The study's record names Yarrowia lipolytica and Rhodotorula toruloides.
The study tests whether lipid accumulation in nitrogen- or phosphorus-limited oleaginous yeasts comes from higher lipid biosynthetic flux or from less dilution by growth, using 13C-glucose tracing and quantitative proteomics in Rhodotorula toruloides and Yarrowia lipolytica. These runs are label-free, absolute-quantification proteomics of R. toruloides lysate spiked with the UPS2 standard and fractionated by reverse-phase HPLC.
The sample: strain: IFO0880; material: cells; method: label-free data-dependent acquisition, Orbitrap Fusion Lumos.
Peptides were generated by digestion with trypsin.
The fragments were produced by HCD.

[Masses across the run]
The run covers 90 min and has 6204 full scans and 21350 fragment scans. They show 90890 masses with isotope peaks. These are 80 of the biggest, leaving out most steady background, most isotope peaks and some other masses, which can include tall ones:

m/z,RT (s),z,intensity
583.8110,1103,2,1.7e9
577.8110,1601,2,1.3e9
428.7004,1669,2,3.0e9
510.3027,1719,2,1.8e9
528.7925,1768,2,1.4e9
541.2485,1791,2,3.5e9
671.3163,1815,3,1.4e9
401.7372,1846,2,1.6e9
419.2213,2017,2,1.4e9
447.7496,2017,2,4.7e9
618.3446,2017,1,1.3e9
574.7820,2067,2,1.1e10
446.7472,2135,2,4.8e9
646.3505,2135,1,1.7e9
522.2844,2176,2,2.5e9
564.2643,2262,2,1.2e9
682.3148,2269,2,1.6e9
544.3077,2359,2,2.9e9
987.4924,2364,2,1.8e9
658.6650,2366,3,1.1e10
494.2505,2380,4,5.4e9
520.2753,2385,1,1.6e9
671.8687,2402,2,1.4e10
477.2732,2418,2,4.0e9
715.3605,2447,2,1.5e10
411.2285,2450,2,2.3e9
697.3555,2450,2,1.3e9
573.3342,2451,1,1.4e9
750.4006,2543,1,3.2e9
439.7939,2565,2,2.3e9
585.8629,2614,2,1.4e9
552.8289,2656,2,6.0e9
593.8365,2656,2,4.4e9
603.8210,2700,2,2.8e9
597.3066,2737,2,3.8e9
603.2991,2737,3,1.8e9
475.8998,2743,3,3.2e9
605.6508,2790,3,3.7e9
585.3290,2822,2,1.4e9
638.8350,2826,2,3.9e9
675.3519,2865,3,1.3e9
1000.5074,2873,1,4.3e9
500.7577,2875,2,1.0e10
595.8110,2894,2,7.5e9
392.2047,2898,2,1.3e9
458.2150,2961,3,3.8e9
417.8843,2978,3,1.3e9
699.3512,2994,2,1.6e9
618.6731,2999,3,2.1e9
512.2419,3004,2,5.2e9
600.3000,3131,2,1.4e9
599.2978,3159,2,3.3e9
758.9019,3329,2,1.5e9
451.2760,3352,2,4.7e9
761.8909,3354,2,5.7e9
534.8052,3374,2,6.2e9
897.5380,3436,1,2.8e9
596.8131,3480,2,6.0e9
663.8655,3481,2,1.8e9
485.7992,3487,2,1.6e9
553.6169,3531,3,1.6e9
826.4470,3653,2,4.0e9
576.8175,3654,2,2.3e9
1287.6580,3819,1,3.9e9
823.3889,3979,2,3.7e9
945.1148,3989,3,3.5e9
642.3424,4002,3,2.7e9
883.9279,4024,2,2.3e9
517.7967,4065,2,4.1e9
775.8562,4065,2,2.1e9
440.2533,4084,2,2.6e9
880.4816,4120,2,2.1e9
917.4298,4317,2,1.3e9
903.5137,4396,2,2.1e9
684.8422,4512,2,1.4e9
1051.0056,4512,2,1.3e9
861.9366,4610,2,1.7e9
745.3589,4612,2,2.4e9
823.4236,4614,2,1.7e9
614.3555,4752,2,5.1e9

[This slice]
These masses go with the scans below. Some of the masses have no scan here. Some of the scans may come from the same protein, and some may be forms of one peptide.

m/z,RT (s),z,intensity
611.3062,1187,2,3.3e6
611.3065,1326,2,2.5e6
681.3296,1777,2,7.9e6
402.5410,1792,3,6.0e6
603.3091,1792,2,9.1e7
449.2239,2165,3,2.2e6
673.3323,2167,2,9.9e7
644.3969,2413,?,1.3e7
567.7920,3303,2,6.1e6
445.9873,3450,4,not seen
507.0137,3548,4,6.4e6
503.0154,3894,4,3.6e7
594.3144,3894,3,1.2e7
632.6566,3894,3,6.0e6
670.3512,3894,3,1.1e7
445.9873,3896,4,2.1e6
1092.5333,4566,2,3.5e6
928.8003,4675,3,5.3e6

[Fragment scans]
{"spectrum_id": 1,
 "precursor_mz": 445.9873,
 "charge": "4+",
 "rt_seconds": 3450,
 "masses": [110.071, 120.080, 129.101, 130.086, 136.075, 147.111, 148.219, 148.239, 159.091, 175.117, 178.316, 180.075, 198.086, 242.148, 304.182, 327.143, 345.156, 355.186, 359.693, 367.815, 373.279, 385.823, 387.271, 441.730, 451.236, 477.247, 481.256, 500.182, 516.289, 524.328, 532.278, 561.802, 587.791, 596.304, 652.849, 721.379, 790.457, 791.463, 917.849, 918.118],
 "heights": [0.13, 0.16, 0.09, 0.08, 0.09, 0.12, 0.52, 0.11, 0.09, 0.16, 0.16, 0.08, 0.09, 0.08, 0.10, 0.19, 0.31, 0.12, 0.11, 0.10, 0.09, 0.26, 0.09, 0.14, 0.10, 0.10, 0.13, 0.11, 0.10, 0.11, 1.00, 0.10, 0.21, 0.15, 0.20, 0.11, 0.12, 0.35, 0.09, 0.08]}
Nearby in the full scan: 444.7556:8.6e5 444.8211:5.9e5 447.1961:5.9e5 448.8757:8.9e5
Proposed peptides:
1. PEIHLQPMYRPPFR (90%)
Source protein: Acyl-CoA N-acyltransferase (FGENESH: predicted gene_3.40, A0A0K3CA32)
Peak labels:
  175.117 y1
  516.289 y4
  532.278 y8^2+
  355.186 y8^3+
  596.304 y9^2+
  652.849 y10^2+
  721.379 y11^2+
  481.256 y11^3+
  477.247 b4
  359.693 b6^2+
  587.791 y9-NH3^2+
  441.730 precursor-NH3^4+
  242.148 LQ internal
  110.071 imm(H)
  120.080 imm(F)
  136.075 imm(Y)

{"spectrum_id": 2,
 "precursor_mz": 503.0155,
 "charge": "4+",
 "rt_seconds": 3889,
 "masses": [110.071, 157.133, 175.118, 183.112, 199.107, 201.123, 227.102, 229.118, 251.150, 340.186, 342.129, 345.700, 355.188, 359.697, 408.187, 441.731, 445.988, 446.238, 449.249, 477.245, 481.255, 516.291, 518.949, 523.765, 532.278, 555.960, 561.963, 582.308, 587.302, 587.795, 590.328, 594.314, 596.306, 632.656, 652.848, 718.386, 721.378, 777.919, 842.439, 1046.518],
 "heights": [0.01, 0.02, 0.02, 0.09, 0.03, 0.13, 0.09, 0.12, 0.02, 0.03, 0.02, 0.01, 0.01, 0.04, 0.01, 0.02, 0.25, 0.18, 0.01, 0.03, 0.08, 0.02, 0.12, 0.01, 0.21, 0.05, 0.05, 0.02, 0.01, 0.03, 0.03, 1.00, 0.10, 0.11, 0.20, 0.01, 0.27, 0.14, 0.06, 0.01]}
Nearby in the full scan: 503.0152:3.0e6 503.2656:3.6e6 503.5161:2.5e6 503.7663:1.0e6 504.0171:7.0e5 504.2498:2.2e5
Against scan 1, this peptide measures about 228.11 Da heavier. Recurring here: scan 1's y1, y4, y8^2+, y8^3+, y9^2+, y10^2+, y11^2+ and y11^3+.
Proposed peptides:
1. LDPEIHLQPMYRPPFR (99%)
Source protein: Acyl-CoA N-acyltransferase (FGENESH: predicted gene_3.40, A0A0K3CA32)
Peak labels:
  175.118 y1
  516.291 y4
  532.278 y8^2+
  355.188 y8^3+
  596.306 y9^2+
  652.848 y10^2+
  721.378 y11^2+
  481.255 y11^3+
  777.919 y12^2+
  518.949 y12^3+
  842.439 y13^2+
  561.963 y13^3+
  594.314 y14^3+
  445.988 y14^4+
  632.656 y15^3+
  229.118 b2
  587.795 b10^2+
  1046.518 y8-NH3
  523.765 y8-NH3^2+
  201.123 a2
  199.107 PE-CO internal
  227.102 PE internal
  251.150 IH internal
  340.186 PEI internal
  342.129 DPE internal
  477.245 PEIH internal
  590.328 PEIHL internal
  718.386 PEIHLQ internal
  110.071 imm(H)
  446.238 y14^4+ isotope

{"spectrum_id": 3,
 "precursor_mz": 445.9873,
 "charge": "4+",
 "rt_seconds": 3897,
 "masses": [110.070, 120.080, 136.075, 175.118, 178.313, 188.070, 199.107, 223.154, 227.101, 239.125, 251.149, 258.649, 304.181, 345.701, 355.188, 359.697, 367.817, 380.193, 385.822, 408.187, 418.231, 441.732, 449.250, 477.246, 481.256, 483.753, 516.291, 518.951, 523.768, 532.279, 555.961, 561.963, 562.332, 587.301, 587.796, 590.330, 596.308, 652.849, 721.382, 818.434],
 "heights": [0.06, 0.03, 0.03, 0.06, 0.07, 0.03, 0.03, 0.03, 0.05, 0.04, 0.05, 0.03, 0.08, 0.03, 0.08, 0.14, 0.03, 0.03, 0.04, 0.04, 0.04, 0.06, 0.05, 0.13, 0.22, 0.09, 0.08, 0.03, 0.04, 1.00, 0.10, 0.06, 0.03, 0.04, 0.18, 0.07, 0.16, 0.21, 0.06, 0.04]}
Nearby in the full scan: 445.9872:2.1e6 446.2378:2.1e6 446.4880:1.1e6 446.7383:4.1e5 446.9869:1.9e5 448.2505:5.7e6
Same precursor as scan 1, but 7 min later. The peaks in common include scan 1's y1, y4, y8^2+, y8^3+, y9^2+, y10^2+, y11^2+ and y11^3+.
Proposed peptides:
1. PEIHLQPMYRPPFR (99%)
Source protein: Acyl-CoA N-acyltransferase (FGENESH: predicted gene_3.40, A0A0K3CA32)
Peak labels:
  175.118 y1
  516.291 y4
  258.649 y4^2+
  418.231 y6^2+
  483.753 y7^2+
  532.279 y8^2+
  355.188 y8^3+
  596.308 y9^2+
  652.849 y10^2+
  721.382 y11^2+
  481.256 y11^3+
  518.951 y12^3+
  561.963 y13^3+
  227.101 b2
  477.246 b4
  239.125 b4^2+
  590.330 b5
  359.697 b6^2+
  818.434 y6-NH3
  523.768 y8-NH3^2+
  587.796 y9-NH3^2+
  199.107 a2
  449.250 a4
  562.332 a5
  441.732 precursor-NH3^4+
  223.154 IH-CO internal
  251.149 IH internal
  380.193 EIH internal
  110.070 imm(H)
  120.080 imm(F)
  136.075 imm(Y)

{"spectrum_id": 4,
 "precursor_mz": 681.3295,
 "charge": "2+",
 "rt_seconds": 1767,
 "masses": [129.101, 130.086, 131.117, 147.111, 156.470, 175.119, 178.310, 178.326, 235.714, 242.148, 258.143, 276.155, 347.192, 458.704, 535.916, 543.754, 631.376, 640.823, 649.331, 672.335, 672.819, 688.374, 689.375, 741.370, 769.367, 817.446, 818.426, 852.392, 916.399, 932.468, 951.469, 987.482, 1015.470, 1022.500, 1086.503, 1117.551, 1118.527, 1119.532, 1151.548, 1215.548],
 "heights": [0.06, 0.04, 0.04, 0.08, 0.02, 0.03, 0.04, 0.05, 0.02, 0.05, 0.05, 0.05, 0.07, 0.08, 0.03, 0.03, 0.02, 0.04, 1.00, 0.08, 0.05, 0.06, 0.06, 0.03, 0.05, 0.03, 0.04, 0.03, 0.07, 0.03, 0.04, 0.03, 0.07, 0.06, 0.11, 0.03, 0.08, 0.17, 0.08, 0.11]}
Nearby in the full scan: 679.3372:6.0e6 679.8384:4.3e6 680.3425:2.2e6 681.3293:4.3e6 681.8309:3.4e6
Proposed peptides:
1. RPTSC(nem)VM(ox)VAEK (99%)
Source protein: BY PROTMAP: gi|342320207|gb|EGU12149.1| putative Microtubule-associated protein [Rhodotorula glutinis ATCC 204091] (FGENESH: predicted gene_11.157, A0A0K3CMW8)
Peak labels:
  147.111 y1
  276.155 y2
  347.192 y3
  769.367 b6
  916.399 b7
  458.704 b7^2+
  1015.470 b8
  1086.503 b9
  543.754 b9^2+
  1215.548 b10
  129.101 y1-H2O
  130.086 y1-NH3
  258.143 y2-H2O
  951.469 b8-CH4SO
  1022.500 b9-CH4SO
  1151.548 b10-CH4SO
  741.370 a6
  649.331 precursor-CH4SO^2+
  672.819 precursor-NH3^2+

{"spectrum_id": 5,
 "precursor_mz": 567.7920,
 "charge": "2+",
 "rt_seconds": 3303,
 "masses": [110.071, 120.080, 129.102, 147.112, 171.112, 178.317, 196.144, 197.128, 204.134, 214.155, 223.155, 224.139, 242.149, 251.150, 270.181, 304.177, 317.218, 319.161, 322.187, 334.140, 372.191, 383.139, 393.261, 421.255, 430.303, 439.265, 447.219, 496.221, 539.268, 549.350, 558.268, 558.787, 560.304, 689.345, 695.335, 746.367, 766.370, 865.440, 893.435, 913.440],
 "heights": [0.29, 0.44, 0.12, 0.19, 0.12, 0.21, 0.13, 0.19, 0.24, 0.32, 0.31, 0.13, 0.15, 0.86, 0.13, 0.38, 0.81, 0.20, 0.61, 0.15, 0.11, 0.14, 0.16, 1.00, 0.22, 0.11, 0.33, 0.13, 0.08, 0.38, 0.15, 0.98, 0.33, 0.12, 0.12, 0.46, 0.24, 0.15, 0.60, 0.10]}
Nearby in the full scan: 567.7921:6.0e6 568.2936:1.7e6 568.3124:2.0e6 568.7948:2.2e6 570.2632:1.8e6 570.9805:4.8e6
Proposed peptides:
1. QLFGELGADGK (99%)
Source protein: MFS transporter, major inositol transporter (Rt10032_c12g4742, A0A511KLA8)
Peak labels:
  147.112 y1
  204.134 y2
  319.161 y3
  447.219 y5
  560.304 y6
  689.345 y7
  746.367 y8
  893.435 y9
  242.149 b2
  129.102 y1-H2O
  224.139 b2-H2O
  372.191 b3-NH3
  913.440 b9-H2O
  214.155 a2
  558.787 precursor-H2O^2+
  334.140 FGE internal
  120.080 imm(F)

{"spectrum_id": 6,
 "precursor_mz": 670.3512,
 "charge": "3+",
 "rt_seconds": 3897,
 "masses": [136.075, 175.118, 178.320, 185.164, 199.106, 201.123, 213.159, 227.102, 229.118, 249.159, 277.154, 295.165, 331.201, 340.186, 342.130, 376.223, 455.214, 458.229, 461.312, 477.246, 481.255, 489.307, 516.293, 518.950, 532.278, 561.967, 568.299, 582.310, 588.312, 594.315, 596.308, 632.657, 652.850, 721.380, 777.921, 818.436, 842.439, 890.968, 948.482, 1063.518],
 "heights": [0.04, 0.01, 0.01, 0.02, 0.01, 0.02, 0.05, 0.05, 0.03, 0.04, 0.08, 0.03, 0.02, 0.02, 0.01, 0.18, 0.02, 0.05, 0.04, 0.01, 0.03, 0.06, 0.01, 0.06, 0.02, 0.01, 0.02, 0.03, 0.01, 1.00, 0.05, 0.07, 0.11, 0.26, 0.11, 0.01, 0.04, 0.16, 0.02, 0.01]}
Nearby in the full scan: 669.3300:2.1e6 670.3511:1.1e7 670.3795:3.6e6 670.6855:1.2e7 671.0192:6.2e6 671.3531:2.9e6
Same neutral mass as scan 2, at another charge and at about the same time. Recurring here: scan 2's y9^2+, y10^2+, y11^2+, y12^2+, y13^2+, y13^3+, y14^3+ and y15^3+.
Proposed peptides:
1. LDPEIHLQPMYRPPFR (99%)
Source protein: Acyl-CoA N-acyltransferase (FGENESH: predicted gene_3.40, A0A0K3CA32)
Peak labels:
  175.118 y1
  516.293 y4
  532.278 y8^2+
  596.308 y9^2+
  652.850 y10^2+
  721.380 y11^2+
  777.921 y12^2+
  842.439 y13^2+
  561.967 y13^3+
  890.968 y14^2+
  594.315 y14^3+
  948.482 y15^2+
  632.657 y15^3+
  229.118 b2
  455.214 b4
  568.299 b5
  818.436 b7
  201.123 a2
  340.186 PEI internal
  342.130 DPE internal
  477.246 PEIH internal
  136.075 imm(Y)

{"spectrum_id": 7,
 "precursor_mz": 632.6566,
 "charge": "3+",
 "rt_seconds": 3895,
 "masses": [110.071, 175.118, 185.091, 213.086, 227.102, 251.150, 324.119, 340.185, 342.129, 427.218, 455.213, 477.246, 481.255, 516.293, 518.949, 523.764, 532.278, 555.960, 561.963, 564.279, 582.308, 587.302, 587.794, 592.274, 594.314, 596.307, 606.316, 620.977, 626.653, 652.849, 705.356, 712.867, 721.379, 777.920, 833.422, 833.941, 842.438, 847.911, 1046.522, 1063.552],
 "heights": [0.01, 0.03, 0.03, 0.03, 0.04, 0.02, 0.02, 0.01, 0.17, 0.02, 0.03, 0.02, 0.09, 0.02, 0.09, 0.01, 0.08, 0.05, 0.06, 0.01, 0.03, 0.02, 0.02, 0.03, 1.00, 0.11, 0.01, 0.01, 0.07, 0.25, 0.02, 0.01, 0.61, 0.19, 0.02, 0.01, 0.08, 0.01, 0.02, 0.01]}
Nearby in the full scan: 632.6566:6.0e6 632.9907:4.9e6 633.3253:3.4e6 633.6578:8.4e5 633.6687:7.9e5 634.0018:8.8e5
Relative to scan 6, the neutral mass is about 113.08 Da lighter. The two peak together, so the shorter may have broken off the longer in the ion source. Shared peaks include that scan's y8^2+, y9^2+, y10^2+, y11^2+, y12^2+, y13^2+, y13^3+ and y14^3+. Shifted by that mass: scan 6's b4 to 342.129 (b3 here), b5 to 455.213 (b4 here), b7 to 705.356 (b6 here).
Proposed peptides:
1. DPEIHLQPMYRPPFR (99%)
Source protein: Acyl-CoA N-acyltransferase (FGENESH: predicted gene_3.40, A0A0K3CA32)
Peak labels:
  175.118 y1
  516.293 y4
  1063.552 y8
  532.278 y8^2+
  596.307 y9^2+
  652.849 y10^2+
  721.379 y11^2+
  777.920 y12^2+
  518.949 y12^3+
  842.438 y13^2+
  561.963 y13^3+
  594.314 y14^3+
  213.086 b2
  342.129 b3
  455.213 b4
  592.274 b5
  705.356 b6
  1046.522 y8-NH3
  523.764 y8-NH3^2+
  587.794 y9-NH3^2+
  712.867 y11-NH3^2+
  324.119 b3-H2O
  185.091 a2
  427.218 a4
  564.279 a5
  626.653 precursor-H2O^3+
  227.102 PE internal
  251.150 IH internal
  340.185 PEI internal
  477.246 PEIH internal
  110.071 imm(H)

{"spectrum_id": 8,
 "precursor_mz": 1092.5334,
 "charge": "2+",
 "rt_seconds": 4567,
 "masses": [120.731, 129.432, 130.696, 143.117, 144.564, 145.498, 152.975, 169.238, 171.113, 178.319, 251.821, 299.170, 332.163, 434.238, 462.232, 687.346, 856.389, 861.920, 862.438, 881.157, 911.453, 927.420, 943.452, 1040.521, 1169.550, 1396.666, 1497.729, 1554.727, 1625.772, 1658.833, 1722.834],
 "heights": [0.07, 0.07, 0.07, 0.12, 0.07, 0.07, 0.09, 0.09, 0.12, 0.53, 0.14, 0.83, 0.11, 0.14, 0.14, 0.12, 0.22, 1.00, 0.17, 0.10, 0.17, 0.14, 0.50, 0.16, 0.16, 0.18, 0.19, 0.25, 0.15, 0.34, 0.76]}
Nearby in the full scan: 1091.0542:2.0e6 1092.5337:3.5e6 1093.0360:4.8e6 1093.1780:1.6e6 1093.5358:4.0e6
Proposed peptides:
1. GLQYPAGTNLELAAEM(ox)FSQK (99%)
Source protein: Acyl-CoA N-acyltransferase (FGENESH: predicted gene_3.40, A0A0K3CA32)
Peak labels:
  856.389 y7
  927.420 y8
  1040.521 y9
  1169.550 y10
  1396.666 y12
  1497.729 y13
  1554.727 y14
  1625.772 y15
  1722.834 y16
  861.920 y16^2+
  943.452 y17^2+
  171.113 b2
  299.170 b3
  462.232 b4
  687.346 b7
  1658.833 y16-CH4SO
  911.453 y17-CH4SO^2+
  143.117 a2
  434.238 a4

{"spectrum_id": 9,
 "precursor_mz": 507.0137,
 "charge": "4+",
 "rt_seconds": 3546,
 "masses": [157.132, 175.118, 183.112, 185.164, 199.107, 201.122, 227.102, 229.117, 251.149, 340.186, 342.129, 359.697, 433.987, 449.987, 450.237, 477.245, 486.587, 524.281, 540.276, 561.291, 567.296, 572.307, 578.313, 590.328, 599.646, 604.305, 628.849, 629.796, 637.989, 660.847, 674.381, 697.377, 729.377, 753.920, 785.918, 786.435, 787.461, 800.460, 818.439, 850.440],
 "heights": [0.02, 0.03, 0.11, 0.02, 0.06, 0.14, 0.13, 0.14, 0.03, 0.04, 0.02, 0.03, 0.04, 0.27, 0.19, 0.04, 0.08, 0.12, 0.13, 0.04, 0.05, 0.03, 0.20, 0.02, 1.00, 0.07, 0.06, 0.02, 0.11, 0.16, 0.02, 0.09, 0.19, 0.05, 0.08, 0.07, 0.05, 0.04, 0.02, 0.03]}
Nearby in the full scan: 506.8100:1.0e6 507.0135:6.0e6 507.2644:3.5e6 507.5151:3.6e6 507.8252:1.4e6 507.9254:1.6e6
Compared with scan 2, this peptide measures about 15.99 Da heavier. Shared peaks include scan 2's b2 and y1. Moved by the same mass, divided by the ion's charge: scan 2's y8^2+ to 540.276, y9^2+ to 604.305, y10^2+ to 660.847, y11^2+ to 729.377, y11^3+ to 486.587.
Proposed peptides:
1. LDPEIHLQPM(ox)YRPPFR (99%)
Source protein: Acyl-CoA N-acyltransferase (FGENESH: predicted gene_3.40, A0A0K3CA32)
Peak labels:
  175.118 y1
  540.276 y8^2+
  604.305 y9^2+
  660.847 y10^2+
  729.377 y11^2+
  486.587 y11^3+
  785.918 y12^2+
  524.281 y12^3+
  850.440 y13^2+
  567.296 y13^3+
  599.646 y14^3+
  449.987 y14^4+
  637.989 y15^3+
  229.117 b2
  818.439 b7
  572.307 y9-CH4SO^2+
  628.849 y10-CH4SO^2+
  697.377 y11-CH4SO^2+
  753.920 y12-CH4SO^2+
  201.122 a2
  199.107 PE-CO internal
  227.102 PE internal
  251.149 IH internal
  340.186 PEI internal
  342.129 DPE internal
  477.245 PEIH internal
  590.328 PEIHL internal
  450.237 y14^4+ isotope

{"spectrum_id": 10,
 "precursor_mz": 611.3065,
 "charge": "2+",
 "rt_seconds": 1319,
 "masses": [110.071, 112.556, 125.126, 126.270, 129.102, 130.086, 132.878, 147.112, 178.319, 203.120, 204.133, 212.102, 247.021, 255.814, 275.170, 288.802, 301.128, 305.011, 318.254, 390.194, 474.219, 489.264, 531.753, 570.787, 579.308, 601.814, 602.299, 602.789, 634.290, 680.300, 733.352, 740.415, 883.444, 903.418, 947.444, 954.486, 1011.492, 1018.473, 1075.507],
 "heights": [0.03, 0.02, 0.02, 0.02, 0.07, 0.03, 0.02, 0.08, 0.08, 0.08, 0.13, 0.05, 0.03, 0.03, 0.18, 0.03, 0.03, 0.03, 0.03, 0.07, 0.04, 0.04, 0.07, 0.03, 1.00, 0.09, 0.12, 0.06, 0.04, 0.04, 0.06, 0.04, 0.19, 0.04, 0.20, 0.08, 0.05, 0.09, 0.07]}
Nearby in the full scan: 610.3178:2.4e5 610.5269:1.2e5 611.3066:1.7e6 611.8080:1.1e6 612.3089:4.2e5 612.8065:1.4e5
Proposed peptides:
1. RMM(ox)QAVVDAGK (55%)
2. RM(ox)MQAVVDAGK (45%)
Source protein: Acyl-CoA N-acyltransferase (FGENESH: predicted gene_3.40, A0A0K3CA32)
Peak labels (first sequence):
  147.112 y1
  204.133 y2
  275.170 y3
  390.194 y4
  489.264 y5
  634.290 b5
  733.352 b6
  947.444 b8
  474.219 b8^2+
  1018.473 b9
  1075.507 b10
  129.102 y1-H2O
  130.086 y1-NH3
  883.444 b8-CH4SO
  1011.492 b10-CH4SO
  579.308 precursor-CH4SO^2+
  602.299 precursor-H2O^2+
  602.789 precursor-NH3^2+

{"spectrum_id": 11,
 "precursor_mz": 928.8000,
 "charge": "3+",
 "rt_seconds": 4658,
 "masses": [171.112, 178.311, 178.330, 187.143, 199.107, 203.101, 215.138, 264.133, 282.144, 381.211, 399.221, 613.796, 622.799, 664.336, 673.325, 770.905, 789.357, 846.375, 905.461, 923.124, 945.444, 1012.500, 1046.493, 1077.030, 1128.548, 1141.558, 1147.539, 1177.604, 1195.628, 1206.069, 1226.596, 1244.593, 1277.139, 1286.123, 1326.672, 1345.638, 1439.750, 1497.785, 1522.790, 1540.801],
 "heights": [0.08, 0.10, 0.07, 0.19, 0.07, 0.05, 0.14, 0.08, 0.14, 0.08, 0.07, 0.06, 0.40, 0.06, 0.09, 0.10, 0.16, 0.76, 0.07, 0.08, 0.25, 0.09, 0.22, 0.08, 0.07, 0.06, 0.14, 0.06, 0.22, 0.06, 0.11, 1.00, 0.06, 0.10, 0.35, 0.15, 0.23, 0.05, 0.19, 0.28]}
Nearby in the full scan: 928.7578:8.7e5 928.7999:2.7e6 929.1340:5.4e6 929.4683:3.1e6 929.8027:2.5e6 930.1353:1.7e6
Proposed peptides:
1. TLTTLAAADHSLMLTPTTVGGTEC(nem)VR (90%)
Source protein: Pyridoxal phosphate-dependent transferase (AAT19DRAFT_10104, A0A2S9ZZQ5)
Peak labels:
  789.357 y6
  846.375 y7
  945.444 y8
  1046.493 y9
  1147.539 y10
  1244.593 y11
  622.799 y11^2+
  1345.638 y12
  673.325 y12^2+
  215.138 b2
  1195.628 b12
  1326.672 b13
  1439.750 b14
  1540.801 b15
  770.905 b15^2+
  613.796 y11-H2O^2+
  399.221 b4-H2O
  1522.790 b15-H2O
  187.143 a2
  923.124 precursor-NH3^3+
  171.112 TP-CO internal
  199.107 TP internal
  203.101 TT internal

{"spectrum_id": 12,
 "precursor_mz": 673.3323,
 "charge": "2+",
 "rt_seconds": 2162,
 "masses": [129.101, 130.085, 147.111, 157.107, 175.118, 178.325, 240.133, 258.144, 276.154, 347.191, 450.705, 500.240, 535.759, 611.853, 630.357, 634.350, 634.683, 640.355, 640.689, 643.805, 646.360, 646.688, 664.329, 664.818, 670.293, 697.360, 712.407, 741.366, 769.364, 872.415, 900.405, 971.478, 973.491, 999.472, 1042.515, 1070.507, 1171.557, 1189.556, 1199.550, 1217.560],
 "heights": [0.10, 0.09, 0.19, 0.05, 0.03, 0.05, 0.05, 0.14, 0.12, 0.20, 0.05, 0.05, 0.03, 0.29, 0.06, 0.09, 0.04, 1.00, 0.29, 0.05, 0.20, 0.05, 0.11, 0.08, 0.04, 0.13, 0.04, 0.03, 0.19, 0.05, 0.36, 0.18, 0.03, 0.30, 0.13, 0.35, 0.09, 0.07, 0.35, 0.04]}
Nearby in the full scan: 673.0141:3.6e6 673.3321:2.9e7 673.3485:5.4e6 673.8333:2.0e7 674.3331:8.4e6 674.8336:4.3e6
Relative to scan 4, this peptide measures about 15.99 Da lighter. The peaks in common include scan 4's b6, y1, y2 and y3. Moved by the same mass, divided by the ion's charge: scan 4's b7 to 900.405, b7^2+ to 450.705, b8 to 999.472, b9 to 1070.507, b9^2+ to 535.759.
Proposed peptides:
1. RPTSC(nem)VMVAEK (99%)
Source protein: BY PROTMAP: gi|342320207|gb|EGU12149.1| putative Microtubule-associated protein [Rhodotorula glutinis ATCC 204091] (FGENESH: predicted gene_11.157, A0A0K3CMW8)
Peak labels:
  147.111 y1
  276.154 y2
  347.191 y3
  1189.556 y10
  670.293 b5
  769.364 b6
  900.405 b7
  450.705 b7^2+
  999.472 b8
  500.240 b8^2+
  1070.507 b9
  535.759 b9^2+
  1199.550 b10
  129.101 y1-H2O
  130.085 y1-NH3
  258.144 y2-H2O
  741.366 a6
  971.478 a8
  1042.515 a9
  1171.557 a10
  664.329 precursor-H2O^2+
  664.818 precursor-NH3^2+

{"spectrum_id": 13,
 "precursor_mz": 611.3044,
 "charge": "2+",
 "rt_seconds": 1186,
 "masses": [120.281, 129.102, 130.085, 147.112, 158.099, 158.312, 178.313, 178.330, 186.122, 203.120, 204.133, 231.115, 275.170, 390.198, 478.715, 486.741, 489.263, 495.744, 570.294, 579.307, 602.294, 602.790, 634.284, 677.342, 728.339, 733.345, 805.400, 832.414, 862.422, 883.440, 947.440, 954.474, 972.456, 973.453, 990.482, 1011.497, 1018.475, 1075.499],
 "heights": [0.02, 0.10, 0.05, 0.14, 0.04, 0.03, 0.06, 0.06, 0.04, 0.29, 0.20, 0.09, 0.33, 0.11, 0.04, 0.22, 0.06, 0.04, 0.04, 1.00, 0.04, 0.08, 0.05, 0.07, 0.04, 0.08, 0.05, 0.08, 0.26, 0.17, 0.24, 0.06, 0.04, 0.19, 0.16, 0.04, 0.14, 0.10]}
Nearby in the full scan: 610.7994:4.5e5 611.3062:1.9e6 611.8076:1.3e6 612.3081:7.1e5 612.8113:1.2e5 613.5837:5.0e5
Proposed peptides:
1. RMM(ox)QAVVDAGK (55%)
2. RM(ox)MQAVVDAGK (45%)
Source protein: Acyl-CoA N-acyltransferase (FGENESH: predicted gene_3.40, A0A0K3CA32)
Peak labels (first sequence):
  147.112 y1
  204.133 y2
  275.170 y3
  390.198 y4
  489.263 y5
  634.284 b5
  733.345 b6
  832.414 b7
  947.440 b8
  1018.475 b9
  1075.499 b10
  129.102 y1-H2O
  130.085 y1-NH3
  186.122 y2-H2O
  883.440 b8-CH4SO
  954.474 b9-CH4SO
  1011.497 b10-CH4SO
  579.307 precursor-CH4SO^2+
  602.294 precursor-H2O^2+
  602.790 precursor-NH3^2+
Likely interfering peptide: MVQGQDNSTIK (2+, m/z 610.80): b2 231.115, y6 677.342, y7 805.400, y8 862.422, y9 990.482

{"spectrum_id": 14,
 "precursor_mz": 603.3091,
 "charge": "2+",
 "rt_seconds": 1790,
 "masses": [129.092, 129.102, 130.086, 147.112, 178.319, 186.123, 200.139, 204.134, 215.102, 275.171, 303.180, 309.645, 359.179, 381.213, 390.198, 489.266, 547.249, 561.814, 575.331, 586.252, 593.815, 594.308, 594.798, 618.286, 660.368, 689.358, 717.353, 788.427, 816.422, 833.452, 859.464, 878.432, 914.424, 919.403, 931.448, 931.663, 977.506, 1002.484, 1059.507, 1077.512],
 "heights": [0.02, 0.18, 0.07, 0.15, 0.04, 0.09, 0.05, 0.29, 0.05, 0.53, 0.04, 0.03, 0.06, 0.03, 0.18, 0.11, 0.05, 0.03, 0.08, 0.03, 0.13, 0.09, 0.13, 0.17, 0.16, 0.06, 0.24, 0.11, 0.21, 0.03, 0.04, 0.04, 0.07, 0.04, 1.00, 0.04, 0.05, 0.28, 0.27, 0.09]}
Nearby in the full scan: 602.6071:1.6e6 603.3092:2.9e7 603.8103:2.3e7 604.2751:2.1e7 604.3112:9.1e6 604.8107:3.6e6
Proposed peptides:
1. RMMQAVVDAGK (99%)
Source protein: Acyl-CoA N-acyltransferase (FGENESH: predicted gene_3.40, A0A0K3CA32)
Peak labels:
  147.112 y1
  204.134 y2
  275.171 y3
  390.198 y4
  489.266 y5
  547.249 b4
  618.286 b5
  309.645 b5^2+
  717.353 b6
  359.179 b6^2+
  816.422 b7
  931.448 b8
  1002.484 b9
  1059.507 b10
  129.102 y1-H2O
  130.086 y1-NH3
  186.123 y2-H2O
  914.424 b8-NH3
  689.358 a6
  788.427 a7
  594.308 precursor-H2O^2+
  594.798 precursor-NH3^2+
  215.102 VD internal

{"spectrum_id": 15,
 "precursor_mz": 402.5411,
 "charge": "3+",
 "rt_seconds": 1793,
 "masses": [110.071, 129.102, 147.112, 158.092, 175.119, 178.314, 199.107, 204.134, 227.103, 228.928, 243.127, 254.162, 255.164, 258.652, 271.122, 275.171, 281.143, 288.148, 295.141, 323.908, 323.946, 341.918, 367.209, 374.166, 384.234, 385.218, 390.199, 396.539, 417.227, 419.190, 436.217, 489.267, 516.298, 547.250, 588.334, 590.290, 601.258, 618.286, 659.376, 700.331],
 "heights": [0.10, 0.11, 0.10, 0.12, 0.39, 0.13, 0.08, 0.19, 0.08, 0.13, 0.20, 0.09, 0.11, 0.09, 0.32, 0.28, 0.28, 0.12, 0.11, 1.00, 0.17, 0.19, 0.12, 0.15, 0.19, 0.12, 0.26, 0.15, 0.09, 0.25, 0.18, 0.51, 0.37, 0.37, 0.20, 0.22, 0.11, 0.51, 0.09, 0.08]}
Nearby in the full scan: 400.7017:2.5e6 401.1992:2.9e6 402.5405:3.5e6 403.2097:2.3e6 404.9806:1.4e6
Same neutral mass as scan 14, at another charge and at about the same time. Recurring here: scan 14's b4, b5, y1, y2, y3, y4 and y5.
Proposed peptides:
1. RMMQAVVDAGK (99%)
Source protein: Acyl-CoA N-acyltransferase (FGENESH: predicted gene_3.40, A0A0K3CA32)
Peak labels:
  147.112 y1
  204.134 y2
  275.171 y3
  390.199 y4
  489.267 y5
  588.334 y6
  659.376 y7
  288.148 b2
  419.190 b3
  547.250 b4
  618.286 b5
  129.102 y1-H2O
  385.218 y8-H2O^2+
  271.122 b2-NH3
  601.258 b5-NH3
  700.331 b6-NH3
  590.290 a5
  396.539 precursor-H2O^3+

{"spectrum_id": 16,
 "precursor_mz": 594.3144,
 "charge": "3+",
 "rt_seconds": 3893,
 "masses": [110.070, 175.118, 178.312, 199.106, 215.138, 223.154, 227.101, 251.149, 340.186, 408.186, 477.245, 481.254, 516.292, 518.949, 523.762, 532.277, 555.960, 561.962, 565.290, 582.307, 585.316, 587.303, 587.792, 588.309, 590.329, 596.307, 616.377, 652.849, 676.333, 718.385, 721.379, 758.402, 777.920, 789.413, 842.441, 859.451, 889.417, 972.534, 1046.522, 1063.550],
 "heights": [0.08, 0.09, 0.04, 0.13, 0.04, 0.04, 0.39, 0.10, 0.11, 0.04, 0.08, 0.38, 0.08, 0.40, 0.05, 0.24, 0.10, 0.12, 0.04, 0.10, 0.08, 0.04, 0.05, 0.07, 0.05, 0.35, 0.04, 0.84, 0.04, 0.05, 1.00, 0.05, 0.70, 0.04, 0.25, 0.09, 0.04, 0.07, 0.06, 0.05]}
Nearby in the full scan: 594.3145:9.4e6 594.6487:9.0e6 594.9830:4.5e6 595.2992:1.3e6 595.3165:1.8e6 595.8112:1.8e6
The same neutral mass as scan 1, in a different charge state, but 7 min later. Recurring here: scan 1's b4, y1, y4, y8^2+, y9^2+, y10^2+, y11^2+ and y11^3+.
Proposed peptides:
1. PEIHLQPMYRPPFR (99%)
Source protein: Acyl-CoA N-acyltransferase (FGENESH: predicted gene_3.40, A0A0K3CA32)
Peak labels:
  175.118 y1
  516.292 y4
  1063.550 y8
  532.277 y8^2+
  596.307 y9^2+
  652.849 y10^2+
  721.379 y11^2+
  481.254 y11^3+
  777.920 y12^2+
  518.949 y12^3+
  842.441 y13^2+
  561.962 y13^3+
  227.101 b2
  340.186 b3
  477.245 b4
  590.329 b5
  718.385 b6
  1046.522 y8-NH3
  523.762 y8-NH3^2+
  587.792 y9-NH3^2+
  199.106 a2
  588.309 precursor-H2O^3+
  223.154 IH-CO internal
  251.149 IH internal
  110.070 imm(H)

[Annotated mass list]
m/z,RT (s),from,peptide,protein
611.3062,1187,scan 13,RMM(ox)QAVVDAGK (site uncertain),Acyl-CoA N-acyltransferase (A0A0K3CA32)
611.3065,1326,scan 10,RMM(ox)QAVVDAGK (site uncertain),Acyl-CoA N-acyltransferase (A0A0K3CA32)
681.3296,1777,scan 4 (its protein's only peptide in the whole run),RPTSC(nem)VM(ox)VAEK,BY PROTMAP: gi|342320207|gb|EGU12149.1| putative Microtubule-associated protein [Rhodotorula glutinis ATCC 204091] (A0A0K3CMW8) (rests on one peptide)
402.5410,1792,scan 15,RMMQAVVDAGK,Acyl-CoA N-acyltransferase (A0A0K3CA32)
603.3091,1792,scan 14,RMMQAVVDAGK,Acyl-CoA N-acyltransferase (A0A0K3CA32)
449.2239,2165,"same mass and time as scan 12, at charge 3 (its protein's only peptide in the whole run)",RPTSC(nem)VMVAEK,BY PROTMAP: gi|342320207|gb|EGU12149.1| putative Microtubule-associated protein [Rhodotorula glutinis ATCC 204091] (A0A0K3CMW8) (rests on one peptide)
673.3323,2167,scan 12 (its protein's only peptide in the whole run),RPTSC(nem)VMVAEK,BY PROTMAP: gi|342320207|gb|EGU12149.1| putative Microtubule-associated protein [Rhodotorula glutinis ATCC 204091] (A0A0K3CMW8) (rests on one peptide)
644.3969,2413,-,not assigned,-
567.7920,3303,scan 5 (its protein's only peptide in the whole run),QLFGELGADGK,"MFS transporter, major inositol transporter (A0A511KLA8) (rests on one peptide)"
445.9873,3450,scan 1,PEIHLQPMYRPPFR,Acyl-CoA N-acyltransferase (A0A0K3CA32)
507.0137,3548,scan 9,LDPEIHLQPM(ox)YRPPFR,Acyl-CoA N-acyltransferase (A0A0K3CA32)
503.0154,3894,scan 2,LDPEIHLQPMYRPPFR,Acyl-CoA N-acyltransferase (A0A0K3CA32)
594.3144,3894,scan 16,PEIHLQPMYRPPFR,Acyl-CoA N-acyltransferase (A0A0K3CA32)
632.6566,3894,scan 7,DPEIHLQPMYRPPFR,Acyl-CoA N-acyltransferase (A0A0K3CA32)
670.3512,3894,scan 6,LDPEIHLQPMYRPPFR,Acyl-CoA N-acyltransferase (A0A0K3CA32)
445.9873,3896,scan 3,PEIHLQPMYRPPFR,Acyl-CoA N-acyltransferase (A0A0K3CA32)
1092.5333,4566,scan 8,GLQYPAGTNLELAAEM(ox)FSQK,Acyl-CoA N-acyltransferase (A0A0K3CA32)
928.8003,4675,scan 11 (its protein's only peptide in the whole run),TLTTLAAADHSLMLTPTTVGGTEC(nem)VR,Pyridoxal phosphate-dependent transferase (A0A2S9ZZQ5) (rests on one peptide)

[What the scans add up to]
- Scans 1, 2, 3, 6, 7, 8, 9, 10, 13, 14, 15 and 16: 5 peptides of Acyl-CoA N-acyltransferase (FGENESH: predicted gene_3.40, A0A0K3CA32). These scans cover residues 91-110, 180-195 and 336-346 of its 396 residues.